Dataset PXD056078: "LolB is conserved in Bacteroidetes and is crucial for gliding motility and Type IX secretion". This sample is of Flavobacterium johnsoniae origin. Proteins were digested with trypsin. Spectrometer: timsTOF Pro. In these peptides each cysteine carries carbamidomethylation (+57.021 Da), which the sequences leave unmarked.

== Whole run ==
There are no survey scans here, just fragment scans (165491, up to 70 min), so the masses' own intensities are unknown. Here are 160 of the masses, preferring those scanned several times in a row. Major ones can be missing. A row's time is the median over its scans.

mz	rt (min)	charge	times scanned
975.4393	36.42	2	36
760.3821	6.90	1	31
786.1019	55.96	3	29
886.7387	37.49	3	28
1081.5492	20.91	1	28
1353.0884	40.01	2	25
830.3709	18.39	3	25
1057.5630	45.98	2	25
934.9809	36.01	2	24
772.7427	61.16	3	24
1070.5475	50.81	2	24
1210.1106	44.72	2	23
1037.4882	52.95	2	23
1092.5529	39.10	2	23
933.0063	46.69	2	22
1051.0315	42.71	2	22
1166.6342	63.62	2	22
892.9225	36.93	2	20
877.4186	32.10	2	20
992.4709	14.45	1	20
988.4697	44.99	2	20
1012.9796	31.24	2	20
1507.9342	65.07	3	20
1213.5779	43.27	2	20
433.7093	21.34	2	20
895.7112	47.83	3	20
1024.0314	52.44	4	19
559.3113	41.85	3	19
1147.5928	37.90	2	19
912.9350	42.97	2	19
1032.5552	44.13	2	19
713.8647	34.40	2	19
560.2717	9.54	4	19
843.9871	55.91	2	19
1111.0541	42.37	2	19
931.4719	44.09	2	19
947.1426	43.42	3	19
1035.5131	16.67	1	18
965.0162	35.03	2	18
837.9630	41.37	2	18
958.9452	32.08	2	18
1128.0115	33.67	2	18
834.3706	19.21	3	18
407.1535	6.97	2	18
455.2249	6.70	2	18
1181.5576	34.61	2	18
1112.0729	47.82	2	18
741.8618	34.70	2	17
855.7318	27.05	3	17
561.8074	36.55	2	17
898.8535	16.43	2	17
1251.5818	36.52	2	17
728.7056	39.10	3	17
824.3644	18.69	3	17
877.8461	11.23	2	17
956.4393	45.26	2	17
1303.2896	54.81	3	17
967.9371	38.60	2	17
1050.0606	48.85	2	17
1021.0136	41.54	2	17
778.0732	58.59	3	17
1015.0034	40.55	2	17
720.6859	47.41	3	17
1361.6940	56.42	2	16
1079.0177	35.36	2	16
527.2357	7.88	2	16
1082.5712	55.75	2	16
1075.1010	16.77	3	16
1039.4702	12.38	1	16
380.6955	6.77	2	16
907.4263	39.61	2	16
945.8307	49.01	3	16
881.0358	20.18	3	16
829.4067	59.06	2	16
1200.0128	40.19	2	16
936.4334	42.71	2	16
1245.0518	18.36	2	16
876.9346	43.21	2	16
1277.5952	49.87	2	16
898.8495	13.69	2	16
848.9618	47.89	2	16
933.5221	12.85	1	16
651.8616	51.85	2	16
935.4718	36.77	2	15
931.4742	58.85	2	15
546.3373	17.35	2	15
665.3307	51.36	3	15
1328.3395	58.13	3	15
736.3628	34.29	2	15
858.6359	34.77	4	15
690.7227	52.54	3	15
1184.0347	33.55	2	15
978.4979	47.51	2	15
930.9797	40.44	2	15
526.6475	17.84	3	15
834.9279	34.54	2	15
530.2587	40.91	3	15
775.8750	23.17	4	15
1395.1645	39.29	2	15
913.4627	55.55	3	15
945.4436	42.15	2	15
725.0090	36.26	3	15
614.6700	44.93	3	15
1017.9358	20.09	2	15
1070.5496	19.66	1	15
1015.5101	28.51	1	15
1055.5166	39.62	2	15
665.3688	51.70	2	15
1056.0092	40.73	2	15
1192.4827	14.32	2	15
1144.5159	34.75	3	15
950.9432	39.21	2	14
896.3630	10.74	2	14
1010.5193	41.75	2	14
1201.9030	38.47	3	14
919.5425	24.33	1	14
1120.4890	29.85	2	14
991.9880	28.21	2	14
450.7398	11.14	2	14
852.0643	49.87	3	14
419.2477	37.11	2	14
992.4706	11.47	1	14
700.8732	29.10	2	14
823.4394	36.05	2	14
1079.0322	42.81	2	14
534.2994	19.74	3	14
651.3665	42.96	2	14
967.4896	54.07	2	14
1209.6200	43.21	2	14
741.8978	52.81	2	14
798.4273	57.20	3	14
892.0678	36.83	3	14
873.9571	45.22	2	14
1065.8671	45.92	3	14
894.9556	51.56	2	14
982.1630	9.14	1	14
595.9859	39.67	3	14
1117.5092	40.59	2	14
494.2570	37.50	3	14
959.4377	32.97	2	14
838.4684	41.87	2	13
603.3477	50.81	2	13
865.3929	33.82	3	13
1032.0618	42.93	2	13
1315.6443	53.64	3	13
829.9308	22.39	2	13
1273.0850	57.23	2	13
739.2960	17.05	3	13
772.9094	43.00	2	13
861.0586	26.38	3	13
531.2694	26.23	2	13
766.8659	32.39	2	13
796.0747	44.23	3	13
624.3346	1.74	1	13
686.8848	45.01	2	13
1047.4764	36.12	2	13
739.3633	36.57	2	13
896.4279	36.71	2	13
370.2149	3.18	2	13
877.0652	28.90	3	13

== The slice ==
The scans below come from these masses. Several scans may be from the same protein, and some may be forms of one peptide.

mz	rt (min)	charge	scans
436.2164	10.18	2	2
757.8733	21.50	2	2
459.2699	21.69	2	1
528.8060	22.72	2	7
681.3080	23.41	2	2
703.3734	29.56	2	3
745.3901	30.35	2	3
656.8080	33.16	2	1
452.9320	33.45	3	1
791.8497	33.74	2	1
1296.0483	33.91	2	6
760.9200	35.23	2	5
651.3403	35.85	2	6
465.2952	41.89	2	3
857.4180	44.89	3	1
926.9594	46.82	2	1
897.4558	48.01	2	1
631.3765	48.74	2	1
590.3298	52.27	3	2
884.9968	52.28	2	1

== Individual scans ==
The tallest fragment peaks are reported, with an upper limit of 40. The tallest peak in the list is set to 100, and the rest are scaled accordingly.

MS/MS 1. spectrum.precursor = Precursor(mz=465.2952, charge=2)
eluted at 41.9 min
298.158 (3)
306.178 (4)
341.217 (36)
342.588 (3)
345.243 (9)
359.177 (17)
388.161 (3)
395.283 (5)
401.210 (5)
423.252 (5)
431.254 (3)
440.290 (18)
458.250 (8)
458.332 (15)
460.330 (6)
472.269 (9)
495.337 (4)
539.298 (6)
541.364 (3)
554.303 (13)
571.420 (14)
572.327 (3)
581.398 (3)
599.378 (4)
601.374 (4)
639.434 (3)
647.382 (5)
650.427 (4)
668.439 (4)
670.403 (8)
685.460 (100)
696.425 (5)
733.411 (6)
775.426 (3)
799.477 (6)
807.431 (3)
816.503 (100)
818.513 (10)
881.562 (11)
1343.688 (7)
Peak labels: [(341.217, "internal NLL"), (345.243, "y3"), (359.177, "b3"), (440.290, "internal NLLV"), (458.332, "y4"), (571.420, "y5"), (668.439, "y6-NH3"), (685.460, "y6"), (799.477, "y7-NH3"), (816.503, "y7")]
Interpretation: LMNLLVVK - almost certain, 99%

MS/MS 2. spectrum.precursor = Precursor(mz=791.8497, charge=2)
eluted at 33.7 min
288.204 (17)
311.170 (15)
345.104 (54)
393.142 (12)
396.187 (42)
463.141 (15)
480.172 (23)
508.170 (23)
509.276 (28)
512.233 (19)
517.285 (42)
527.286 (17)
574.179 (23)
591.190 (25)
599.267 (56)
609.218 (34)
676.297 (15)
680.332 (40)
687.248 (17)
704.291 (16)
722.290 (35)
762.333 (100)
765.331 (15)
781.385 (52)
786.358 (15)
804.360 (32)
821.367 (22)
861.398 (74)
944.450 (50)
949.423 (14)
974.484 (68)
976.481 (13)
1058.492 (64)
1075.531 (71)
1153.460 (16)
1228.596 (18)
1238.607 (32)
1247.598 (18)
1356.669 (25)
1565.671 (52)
Peak labels: [(345.104, "b3"), (393.142, "internal NDY"), (480.172, "a4"), (508.170, "b4"), (512.233, "y4"), (599.267, "y5"), (609.218, "b5"), (704.291, "b6-H2O"), (722.290, "b6"), (762.333, "y6"), (821.367, "b7"), (861.398, "y7"), (974.484, "y8"), (1058.492, "y9-NH3"), (1075.531, "y9"), (1238.607, "y10")]
Interpretation: DNDYTLVYSYSDK - almost certain, 99%

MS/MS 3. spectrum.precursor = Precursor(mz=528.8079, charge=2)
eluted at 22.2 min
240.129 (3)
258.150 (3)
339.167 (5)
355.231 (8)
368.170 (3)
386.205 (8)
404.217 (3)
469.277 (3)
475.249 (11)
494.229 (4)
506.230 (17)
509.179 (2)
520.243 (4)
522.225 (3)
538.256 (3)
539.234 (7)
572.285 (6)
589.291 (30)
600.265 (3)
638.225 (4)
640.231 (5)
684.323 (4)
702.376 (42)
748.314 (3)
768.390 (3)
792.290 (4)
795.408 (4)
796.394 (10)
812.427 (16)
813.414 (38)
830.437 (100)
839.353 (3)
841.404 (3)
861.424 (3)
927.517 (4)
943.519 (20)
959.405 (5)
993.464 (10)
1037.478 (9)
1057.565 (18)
Peak labels: [(355.231, "b3"), (386.205, "y3-H2O"), (404.217, "y3"), (469.277, "internal IQIN"), (475.249, "y4"), (589.291, "y5"), (702.376, "y6"), (812.427, "y7-H2O"), (813.414, "y7-NH3"), (830.437, "y7"), (943.519, "y8")]
Interpretation: IIQINAEQK - almost certain, 99%

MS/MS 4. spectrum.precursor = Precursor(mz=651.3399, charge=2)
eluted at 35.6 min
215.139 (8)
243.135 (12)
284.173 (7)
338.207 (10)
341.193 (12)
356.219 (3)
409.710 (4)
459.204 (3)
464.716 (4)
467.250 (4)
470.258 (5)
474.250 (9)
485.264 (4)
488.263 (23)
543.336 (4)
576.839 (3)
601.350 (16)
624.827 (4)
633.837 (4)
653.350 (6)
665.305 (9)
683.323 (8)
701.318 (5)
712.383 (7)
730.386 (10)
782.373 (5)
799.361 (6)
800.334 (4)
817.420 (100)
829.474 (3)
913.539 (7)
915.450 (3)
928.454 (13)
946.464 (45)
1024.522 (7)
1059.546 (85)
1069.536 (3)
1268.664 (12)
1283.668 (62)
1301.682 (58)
Peak labels: [(215.139, "a2"), (243.135, "b2"), (284.173, "y2"), (338.207, "b3-H2O"), (341.193, "y3"), (356.219, "b3"), (467.250, "b4-H2O"), (485.264, "b4"), (488.263, "y4"), (601.350, "y5"), (683.323, "b6-H2O"), (712.383, "y6-H2O"), (730.386, "y6"), (817.420, "y7"), (928.454, "y8-H2O"), (946.464, "y8"), (1059.546, "y9"), (1301.682, "precursor")]
Interpretation: EILESELFGHK - almost certain, 99%

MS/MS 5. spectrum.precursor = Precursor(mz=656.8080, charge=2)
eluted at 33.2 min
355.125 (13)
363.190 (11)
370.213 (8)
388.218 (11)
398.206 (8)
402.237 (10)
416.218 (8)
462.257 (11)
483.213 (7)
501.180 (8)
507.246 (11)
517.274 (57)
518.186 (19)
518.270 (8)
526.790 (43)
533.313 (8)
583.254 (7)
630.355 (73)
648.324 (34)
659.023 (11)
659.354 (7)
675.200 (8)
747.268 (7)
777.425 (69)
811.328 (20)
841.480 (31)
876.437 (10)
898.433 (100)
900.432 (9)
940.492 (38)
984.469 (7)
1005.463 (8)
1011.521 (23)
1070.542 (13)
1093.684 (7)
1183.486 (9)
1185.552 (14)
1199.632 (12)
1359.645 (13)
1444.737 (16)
Peak labels: [(355.125, "b3-H2O"), (517.274, "y4"), (518.186, "b4-H2O"), (630.355, "y5"), (777.425, "y6"), (940.492, "y7")]
Interpretation: ENEYFIDVQR - highly likely, 90%

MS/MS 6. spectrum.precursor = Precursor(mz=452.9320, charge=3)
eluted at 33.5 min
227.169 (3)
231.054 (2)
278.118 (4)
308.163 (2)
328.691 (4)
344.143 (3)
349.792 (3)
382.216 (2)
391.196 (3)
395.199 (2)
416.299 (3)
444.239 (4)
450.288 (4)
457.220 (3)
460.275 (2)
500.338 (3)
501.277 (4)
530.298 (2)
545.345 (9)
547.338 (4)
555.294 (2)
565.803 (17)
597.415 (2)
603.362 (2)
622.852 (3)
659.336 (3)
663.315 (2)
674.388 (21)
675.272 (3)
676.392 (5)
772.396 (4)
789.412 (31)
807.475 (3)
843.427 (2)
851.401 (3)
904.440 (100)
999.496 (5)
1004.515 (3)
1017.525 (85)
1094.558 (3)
Peak labels: [(328.691, "y5-H2O++"), (416.299, "y3"), (545.345, "y4"), (565.803, "y9++"), (674.388, "y5"), (789.412, "y6"), (904.440, "y7"), (1017.525, "y8")]
Interpretation: ILIIDDEEKLR - almost certain, 99%

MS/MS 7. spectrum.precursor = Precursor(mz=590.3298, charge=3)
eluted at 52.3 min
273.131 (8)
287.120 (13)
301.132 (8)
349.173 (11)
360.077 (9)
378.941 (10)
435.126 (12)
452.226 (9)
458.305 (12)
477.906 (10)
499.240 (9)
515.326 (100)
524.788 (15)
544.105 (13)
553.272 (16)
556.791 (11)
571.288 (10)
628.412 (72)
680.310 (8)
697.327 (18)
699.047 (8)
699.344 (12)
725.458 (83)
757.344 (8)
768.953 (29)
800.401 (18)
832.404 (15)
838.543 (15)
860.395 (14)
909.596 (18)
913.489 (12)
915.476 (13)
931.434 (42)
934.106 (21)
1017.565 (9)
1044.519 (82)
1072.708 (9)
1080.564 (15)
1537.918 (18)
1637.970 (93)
Peak labels: [(349.173, "b6++"), (458.305, "y4"), (515.326, "y5"), (571.288, "b10++"), (628.412, "y6"), (697.327, "b6"), (725.458, "y7"), (768.953, "y14++"), (832.404, "a7"), (838.543, "y8"), (860.395, "b7"), (909.596, "y9"), (931.434, "b8"), (1044.519, "b9"), (1637.970, "y15")]
Interpretation: MTDIVHYALPLGILGR - almost certain, 99%

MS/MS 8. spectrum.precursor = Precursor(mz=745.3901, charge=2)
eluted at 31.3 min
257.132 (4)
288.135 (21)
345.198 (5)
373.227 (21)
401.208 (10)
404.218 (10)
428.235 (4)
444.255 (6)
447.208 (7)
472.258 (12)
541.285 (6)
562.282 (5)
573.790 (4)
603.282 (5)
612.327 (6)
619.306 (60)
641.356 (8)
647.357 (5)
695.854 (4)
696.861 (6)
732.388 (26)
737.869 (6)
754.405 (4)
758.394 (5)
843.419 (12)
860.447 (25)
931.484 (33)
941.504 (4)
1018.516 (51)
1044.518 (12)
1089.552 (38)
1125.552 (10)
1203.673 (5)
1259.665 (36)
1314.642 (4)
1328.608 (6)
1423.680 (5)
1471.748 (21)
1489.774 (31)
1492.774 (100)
Peak labels: [(288.135, "b3"), (404.218, "y4"), (472.258, "b5"), (541.285, "b6-H2O"), (562.282, "y6"), (619.306, "y7"), (695.854, "y15++"), (732.388, "y8"), (758.394, "b8"), (843.419, "y9-NH3"), (860.447, "y9"), (931.484, "y10"), (1018.516, "y11"), (1089.552, "y12"), (1259.665, "y14"), (1489.774, "precursor")]
Interpretation: VMGLASAQLGGTAEGK - almost certain, 99%

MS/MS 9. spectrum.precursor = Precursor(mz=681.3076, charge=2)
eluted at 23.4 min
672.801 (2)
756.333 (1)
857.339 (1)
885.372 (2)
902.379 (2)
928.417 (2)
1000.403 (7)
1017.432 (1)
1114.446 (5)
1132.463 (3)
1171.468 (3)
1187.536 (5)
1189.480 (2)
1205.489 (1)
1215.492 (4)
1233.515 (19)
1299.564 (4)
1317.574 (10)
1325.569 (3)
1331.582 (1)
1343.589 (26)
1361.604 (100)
Peak labels: [(672.801, "precursor-NH3++"), (885.372, "b7"), (1000.403, "b8"), (1114.446, "b10"), (1215.492, "b11"), (1361.604, "precursor")]
Interpretation: HFFEKTADGGTK + an aluminium ion in place of three protons (+23.958 Da) (site open) - about even, 40%

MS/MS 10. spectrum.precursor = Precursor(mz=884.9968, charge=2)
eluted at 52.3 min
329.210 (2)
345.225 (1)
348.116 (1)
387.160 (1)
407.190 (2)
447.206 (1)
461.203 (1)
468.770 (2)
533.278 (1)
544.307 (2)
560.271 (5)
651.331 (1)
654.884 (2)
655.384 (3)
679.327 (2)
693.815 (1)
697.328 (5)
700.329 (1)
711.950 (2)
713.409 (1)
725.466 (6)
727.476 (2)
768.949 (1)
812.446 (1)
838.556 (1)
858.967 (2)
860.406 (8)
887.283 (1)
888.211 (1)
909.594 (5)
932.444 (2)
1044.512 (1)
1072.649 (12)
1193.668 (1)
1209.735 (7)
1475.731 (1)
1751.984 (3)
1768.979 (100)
The same neutral mass as scan 7, at another charge and at about the same time. Recurring here: scan 7's b6, b7, b9, y7, y8, y9 and y14++.
Peak labels: [(345.225, "y3"), (348.116, "b3"), (461.203, "b4"), (560.271, "b5"), (654.884, "y12++"), (679.327, "b6-H2O"), (697.328, "b6"), (725.466, "y7"), (768.949, "y14++"), (838.556, "y8"), (860.406, "b7"), (909.594, "y9"), (1044.512, "b9"), (1072.649, "y10"), (1768.979, "precursor")]
Interpretation: MTDIVHYALPLGILGR - almost certain, 99%

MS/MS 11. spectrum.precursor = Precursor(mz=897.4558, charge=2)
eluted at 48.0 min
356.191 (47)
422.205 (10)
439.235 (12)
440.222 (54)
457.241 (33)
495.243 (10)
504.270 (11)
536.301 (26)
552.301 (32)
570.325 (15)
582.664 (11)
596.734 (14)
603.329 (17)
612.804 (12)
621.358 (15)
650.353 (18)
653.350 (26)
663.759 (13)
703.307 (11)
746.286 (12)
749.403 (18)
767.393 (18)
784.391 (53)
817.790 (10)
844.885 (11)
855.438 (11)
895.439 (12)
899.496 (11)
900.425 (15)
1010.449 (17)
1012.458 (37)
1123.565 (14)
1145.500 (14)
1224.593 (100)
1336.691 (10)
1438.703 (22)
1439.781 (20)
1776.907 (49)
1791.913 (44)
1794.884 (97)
Peak labels: [(356.191, "b3"), (439.235, "b4-H2O"), (440.222, "b4-NH3"), (457.241, "b4"), (536.301, "y4"), (570.325, "b5"), (612.804, "y10++"), (650.353, "y5"), (653.350, "b6-H2O"), (895.439, "y7"), (899.496, "b8"), (1010.449, "y8"), (1123.565, "y9"), (1224.593, "y10"), (1438.703, "y12")]
Interpretation: NLQTITLDNMNFEIK - almost certain, 99%

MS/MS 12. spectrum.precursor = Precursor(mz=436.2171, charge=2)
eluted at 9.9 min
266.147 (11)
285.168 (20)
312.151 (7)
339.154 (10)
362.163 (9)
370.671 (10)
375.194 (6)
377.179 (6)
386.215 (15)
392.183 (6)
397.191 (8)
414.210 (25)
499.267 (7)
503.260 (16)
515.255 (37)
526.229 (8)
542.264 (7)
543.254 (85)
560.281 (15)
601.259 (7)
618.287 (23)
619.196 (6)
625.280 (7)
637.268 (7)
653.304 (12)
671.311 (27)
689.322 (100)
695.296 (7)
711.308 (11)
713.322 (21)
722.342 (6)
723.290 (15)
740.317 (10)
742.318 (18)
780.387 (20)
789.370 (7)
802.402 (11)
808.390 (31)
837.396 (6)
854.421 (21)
Peak labels: nothing assigned
Interpretation: no peptide assigned

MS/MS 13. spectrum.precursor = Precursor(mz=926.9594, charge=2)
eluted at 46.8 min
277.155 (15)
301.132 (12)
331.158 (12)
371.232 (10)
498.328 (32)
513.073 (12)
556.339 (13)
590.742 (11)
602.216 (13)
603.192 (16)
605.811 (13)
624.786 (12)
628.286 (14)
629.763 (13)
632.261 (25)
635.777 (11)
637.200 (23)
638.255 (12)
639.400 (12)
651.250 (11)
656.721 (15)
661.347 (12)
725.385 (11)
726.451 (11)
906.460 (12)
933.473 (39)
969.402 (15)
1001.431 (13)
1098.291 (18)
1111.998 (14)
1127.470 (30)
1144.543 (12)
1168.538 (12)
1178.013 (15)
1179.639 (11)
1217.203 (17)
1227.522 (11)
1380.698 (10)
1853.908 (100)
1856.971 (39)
Peak labels: nothing assigned
Interpretation: unassigned

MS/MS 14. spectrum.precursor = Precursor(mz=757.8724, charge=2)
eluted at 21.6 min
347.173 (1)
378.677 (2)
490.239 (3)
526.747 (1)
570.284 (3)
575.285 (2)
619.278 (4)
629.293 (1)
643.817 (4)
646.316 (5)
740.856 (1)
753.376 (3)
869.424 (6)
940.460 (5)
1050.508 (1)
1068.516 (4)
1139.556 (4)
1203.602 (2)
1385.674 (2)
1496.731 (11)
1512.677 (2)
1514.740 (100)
Peak labels: [(347.173, "internal FAQ"), (378.677, "y6++"), (490.239, "y4"), (570.284, "b10++"), (575.285, "b5"), (619.278, "y5"), (629.293, "b6-NH3"), (643.817, "y11++"), (646.316, "b6"), (869.424, "y7"), (940.460, "y8"), (1050.508, "y9-H2O"), (1068.516, "y9"), (1139.556, "b10"), (1385.674, "y12"), (1514.740, "precursor")]
Interpretation: EVFAQAIHENSNR - almost certain, 99%

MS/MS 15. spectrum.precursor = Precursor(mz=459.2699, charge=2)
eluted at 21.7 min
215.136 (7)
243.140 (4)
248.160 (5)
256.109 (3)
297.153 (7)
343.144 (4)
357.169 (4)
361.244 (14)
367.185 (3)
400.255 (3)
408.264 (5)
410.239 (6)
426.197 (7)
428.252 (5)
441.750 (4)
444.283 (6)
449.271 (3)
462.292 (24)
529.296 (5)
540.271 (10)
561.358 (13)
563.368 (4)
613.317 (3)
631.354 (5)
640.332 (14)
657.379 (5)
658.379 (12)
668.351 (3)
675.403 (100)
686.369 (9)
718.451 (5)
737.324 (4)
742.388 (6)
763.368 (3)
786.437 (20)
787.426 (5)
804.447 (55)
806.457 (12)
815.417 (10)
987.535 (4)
Peak labels: [(215.136, "a2"), (248.160, "y2"), (361.244, "y3"), (428.252, "internal NVTL"), (444.283, "y4-H2O"), (462.292, "y4"), (540.271, "b5-NH3"), (561.358, "y5"), (658.379, "y6-NH3"), (675.403, "y6"), (786.437, "y7-H2O"), (787.426, "y7-NH3"), (804.447, "y7")]
Interpretation: LENVTLTK - almost certain, 99%

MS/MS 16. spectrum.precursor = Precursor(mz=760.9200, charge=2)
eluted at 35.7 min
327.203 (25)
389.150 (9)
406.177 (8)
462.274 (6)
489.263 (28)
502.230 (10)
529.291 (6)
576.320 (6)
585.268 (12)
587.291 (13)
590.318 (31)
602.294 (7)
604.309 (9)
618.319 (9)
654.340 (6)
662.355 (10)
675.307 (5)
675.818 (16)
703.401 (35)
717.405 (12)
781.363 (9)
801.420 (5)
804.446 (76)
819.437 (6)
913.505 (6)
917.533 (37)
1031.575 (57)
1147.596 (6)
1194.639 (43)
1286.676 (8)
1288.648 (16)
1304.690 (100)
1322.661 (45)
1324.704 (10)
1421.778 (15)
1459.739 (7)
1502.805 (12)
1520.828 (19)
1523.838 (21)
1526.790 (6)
Peak labels: [(327.203, "b3"), (489.263, "y4"), (587.291, "b5-NH3"), (590.318, "y5"), (604.309, "b5"), (703.401, "y6"), (801.420, "b7-NH3"), (804.446, "y7"), (913.505, "b8-H2O"), (917.533, "y8"), (1031.575, "y9"), (1194.639, "y10"), (1304.690, "y11-H2O"), (1421.778, "y12"), (1520.828, "precursor")]
Interpretation: VVQYNLTLTNVEK - almost certain, 99%

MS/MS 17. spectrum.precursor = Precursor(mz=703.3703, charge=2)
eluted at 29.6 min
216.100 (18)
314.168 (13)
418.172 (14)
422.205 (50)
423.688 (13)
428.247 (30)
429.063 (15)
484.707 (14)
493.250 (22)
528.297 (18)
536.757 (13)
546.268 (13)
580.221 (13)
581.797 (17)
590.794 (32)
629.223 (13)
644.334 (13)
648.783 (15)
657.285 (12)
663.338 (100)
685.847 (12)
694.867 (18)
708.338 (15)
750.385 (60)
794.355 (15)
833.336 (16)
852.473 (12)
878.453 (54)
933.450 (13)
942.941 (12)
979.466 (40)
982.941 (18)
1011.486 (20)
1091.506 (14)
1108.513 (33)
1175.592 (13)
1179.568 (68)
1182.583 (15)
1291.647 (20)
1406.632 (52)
Peak labels: [(314.168, "internal IAE"), (422.205, "y4"), (493.250, "y5"), (528.297, "b5"), (663.338, "y7"), (694.867, "precursor-NH3++"), (750.385, "y8"), (878.453, "y10"), (1091.506, "y12-NH3"), (1108.513, "y12"), (1179.568, "y13")]
Interpretation: IIAETGASGIASMGK - almost certain, 99%

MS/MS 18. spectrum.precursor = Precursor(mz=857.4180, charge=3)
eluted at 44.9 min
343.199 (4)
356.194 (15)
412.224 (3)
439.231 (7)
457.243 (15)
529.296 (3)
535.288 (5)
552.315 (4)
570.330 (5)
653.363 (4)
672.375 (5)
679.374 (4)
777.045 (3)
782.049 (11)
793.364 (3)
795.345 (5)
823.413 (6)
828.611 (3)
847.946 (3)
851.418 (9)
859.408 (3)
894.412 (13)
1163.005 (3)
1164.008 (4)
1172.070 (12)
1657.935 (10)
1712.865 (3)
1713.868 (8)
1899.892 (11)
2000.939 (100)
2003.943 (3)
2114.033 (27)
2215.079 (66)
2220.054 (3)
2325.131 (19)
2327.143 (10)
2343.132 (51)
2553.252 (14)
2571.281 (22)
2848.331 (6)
Relative to scan 11, the neutral mass is about 776.34 Da heavier. The peaks in common include that scan's b3, b4 and b5. Shifted by that mass: that scan's y9 to 1899.892 (y15 here), y10 to 2000.939 (y16 here), y12 to 2215.079 (y18 here).
Peak labels: [(343.199, "internal LQT"), (356.194, "b3"), (439.231, "b4-H2O"), (457.243, "b4"), (552.315, "b5-H2O"), (570.330, "b5"), (653.363, "b6-H2O"), (851.418, "precursor-H2O+++"), (1172.070, "y19++"), (1899.892, "y15"), (2000.939, "y16"), (2114.033, "y17"), (2215.079, "y18"), (2325.131, "y19-H2O"), (2343.132, "y19")]
Interpretation: NLQTITLDNMNFEIKDFDDKR - highly likely, 90%

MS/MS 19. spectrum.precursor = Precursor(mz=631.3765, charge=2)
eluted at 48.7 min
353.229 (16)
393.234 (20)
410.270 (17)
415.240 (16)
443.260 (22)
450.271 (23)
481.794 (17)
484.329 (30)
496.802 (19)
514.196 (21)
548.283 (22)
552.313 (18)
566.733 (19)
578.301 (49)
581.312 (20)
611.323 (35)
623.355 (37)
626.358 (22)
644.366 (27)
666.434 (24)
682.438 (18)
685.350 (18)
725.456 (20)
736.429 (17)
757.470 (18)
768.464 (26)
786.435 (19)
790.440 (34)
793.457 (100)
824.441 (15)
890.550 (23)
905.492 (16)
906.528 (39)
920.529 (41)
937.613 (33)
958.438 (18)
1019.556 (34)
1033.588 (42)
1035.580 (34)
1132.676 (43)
Peak labels: [(552.313, "y4"), (623.355, "y5"), (736.429, "y6"), (793.457, "y7"), (906.528, "y8"), (1035.580, "y9")]
Interpretation: LLEIGIATLYR - almost certain, 99%

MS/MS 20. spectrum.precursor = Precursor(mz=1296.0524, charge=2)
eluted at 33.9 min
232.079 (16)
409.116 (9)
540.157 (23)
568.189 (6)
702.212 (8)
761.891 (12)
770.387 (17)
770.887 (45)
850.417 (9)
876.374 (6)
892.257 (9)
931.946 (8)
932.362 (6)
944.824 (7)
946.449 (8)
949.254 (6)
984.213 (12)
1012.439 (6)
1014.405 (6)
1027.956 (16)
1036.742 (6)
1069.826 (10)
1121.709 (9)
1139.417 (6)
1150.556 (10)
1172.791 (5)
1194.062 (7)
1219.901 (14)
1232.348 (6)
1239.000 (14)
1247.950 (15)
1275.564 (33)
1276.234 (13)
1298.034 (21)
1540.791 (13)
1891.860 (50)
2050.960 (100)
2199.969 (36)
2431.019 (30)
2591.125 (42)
Peak labels: nothing assigned
Interpretation: no peptide assigned

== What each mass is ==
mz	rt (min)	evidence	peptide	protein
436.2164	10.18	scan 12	not assigned	-
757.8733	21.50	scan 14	EVFAQAIHENSNR	Sigma-54-dependent Fis family transcriptional regulator (A0A1J7BU88)
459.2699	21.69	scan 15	LENVTLTK	Uncharacterized protein (A0A1M5TG64)
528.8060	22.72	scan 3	IIQINAEQK	Ligand-binding SRPBCC domain-containing protein (A0A1M7E1F1)
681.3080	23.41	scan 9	HFFEKTADGGTK + an aluminium ion in place of three protons (+23.958 Da) (site open) (only a guess)	Ligand-binding SRPBCC domain-containing protein (A0A1M7E1F1), if the peptide is right
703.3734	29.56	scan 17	IIAETGASGIASMGK	Glutamyl-tRNA amidotransferase (A0A1M5FT02)
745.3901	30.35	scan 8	VMGLASAQLGGTAEGK	Glutamyl-tRNA amidotransferase (A0A1M5FT02)
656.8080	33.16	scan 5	ENEYFIDVQR	Ligand-binding SRPBCC domain-containing protein (A0A1M7E1F1)
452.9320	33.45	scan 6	ILIIDDEEKLR	Sigma-54-dependent Fis family transcriptional regulator (A0A1J7BU88)
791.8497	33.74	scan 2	DNDYTLVYSYSDK	Uncharacterized protein (A0A1M5TG64)
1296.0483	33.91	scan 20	not assigned	-
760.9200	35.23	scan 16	VVQYNLTLTNVEK	Uncharacterized protein (A0A1M5TG64)
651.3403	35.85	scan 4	EILESELFGHK	Sigma-54-dependent Fis family transcriptional regulator (A0A1J7BU88)
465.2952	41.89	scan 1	LMNLLVVK	Ligand-binding SRPBCC domain-containing protein (A0A1M7E1F1)
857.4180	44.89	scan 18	NLQTITLDNMNFEIKDFDDKR	Ligand-binding SRPBCC domain-containing protein (A0A1M7E1F1)
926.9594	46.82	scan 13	not assigned	-
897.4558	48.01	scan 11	NLQTITLDNMNFEIK	Ligand-binding SRPBCC domain-containing protein (A0A1M7E1F1)
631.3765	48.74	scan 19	LLEIGIATLYR	Sigma-54-dependent Fis family transcriptional regulator (A0A1J7BU88)
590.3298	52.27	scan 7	MTDIVHYALPLGILGR	Ligand-binding SRPBCC domain-containing protein (A0A1M7E1F1)
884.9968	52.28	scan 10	MTDIVHYALPLGILGR	Ligand-binding SRPBCC domain-containing protein (A0A1M7E1F1)

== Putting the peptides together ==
- Scans 1, 3, 5, 7, 10, 11 and 18: 6 peptides of Ligand-binding SRPBCC domain-containing protein (SAMN05444388_10342, A0A1M7E1F1). These scans cover residues 28-48, 78-87, 110-133 and 159-167 of its 169 residues. Scan 9 may belong here too.
- Scans 2, 15 and 16: 3 peptides of Uncharacterized protein (SAMN05444388_111106, A0A1M5TG64). These scans cover residues 64-71, 74-86 and 117-129 of its 145 residues.
- Scans 4, 6, 14 and 19: 4 peptides of Sigma-54-dependent Fis family transcriptional regulator (BKM63_11045, A0A1J7BU88). These scans cover residues 5-15, 178-190, 206-216 and 429-439 of its 451 residues.
- Scans 8 and 17: 2 peptides of Glutamyl-tRNA amidotransferase (SAMN05444388_10185, A0A1M5FT02). These scans cover residues 108-138 of its 149 residues.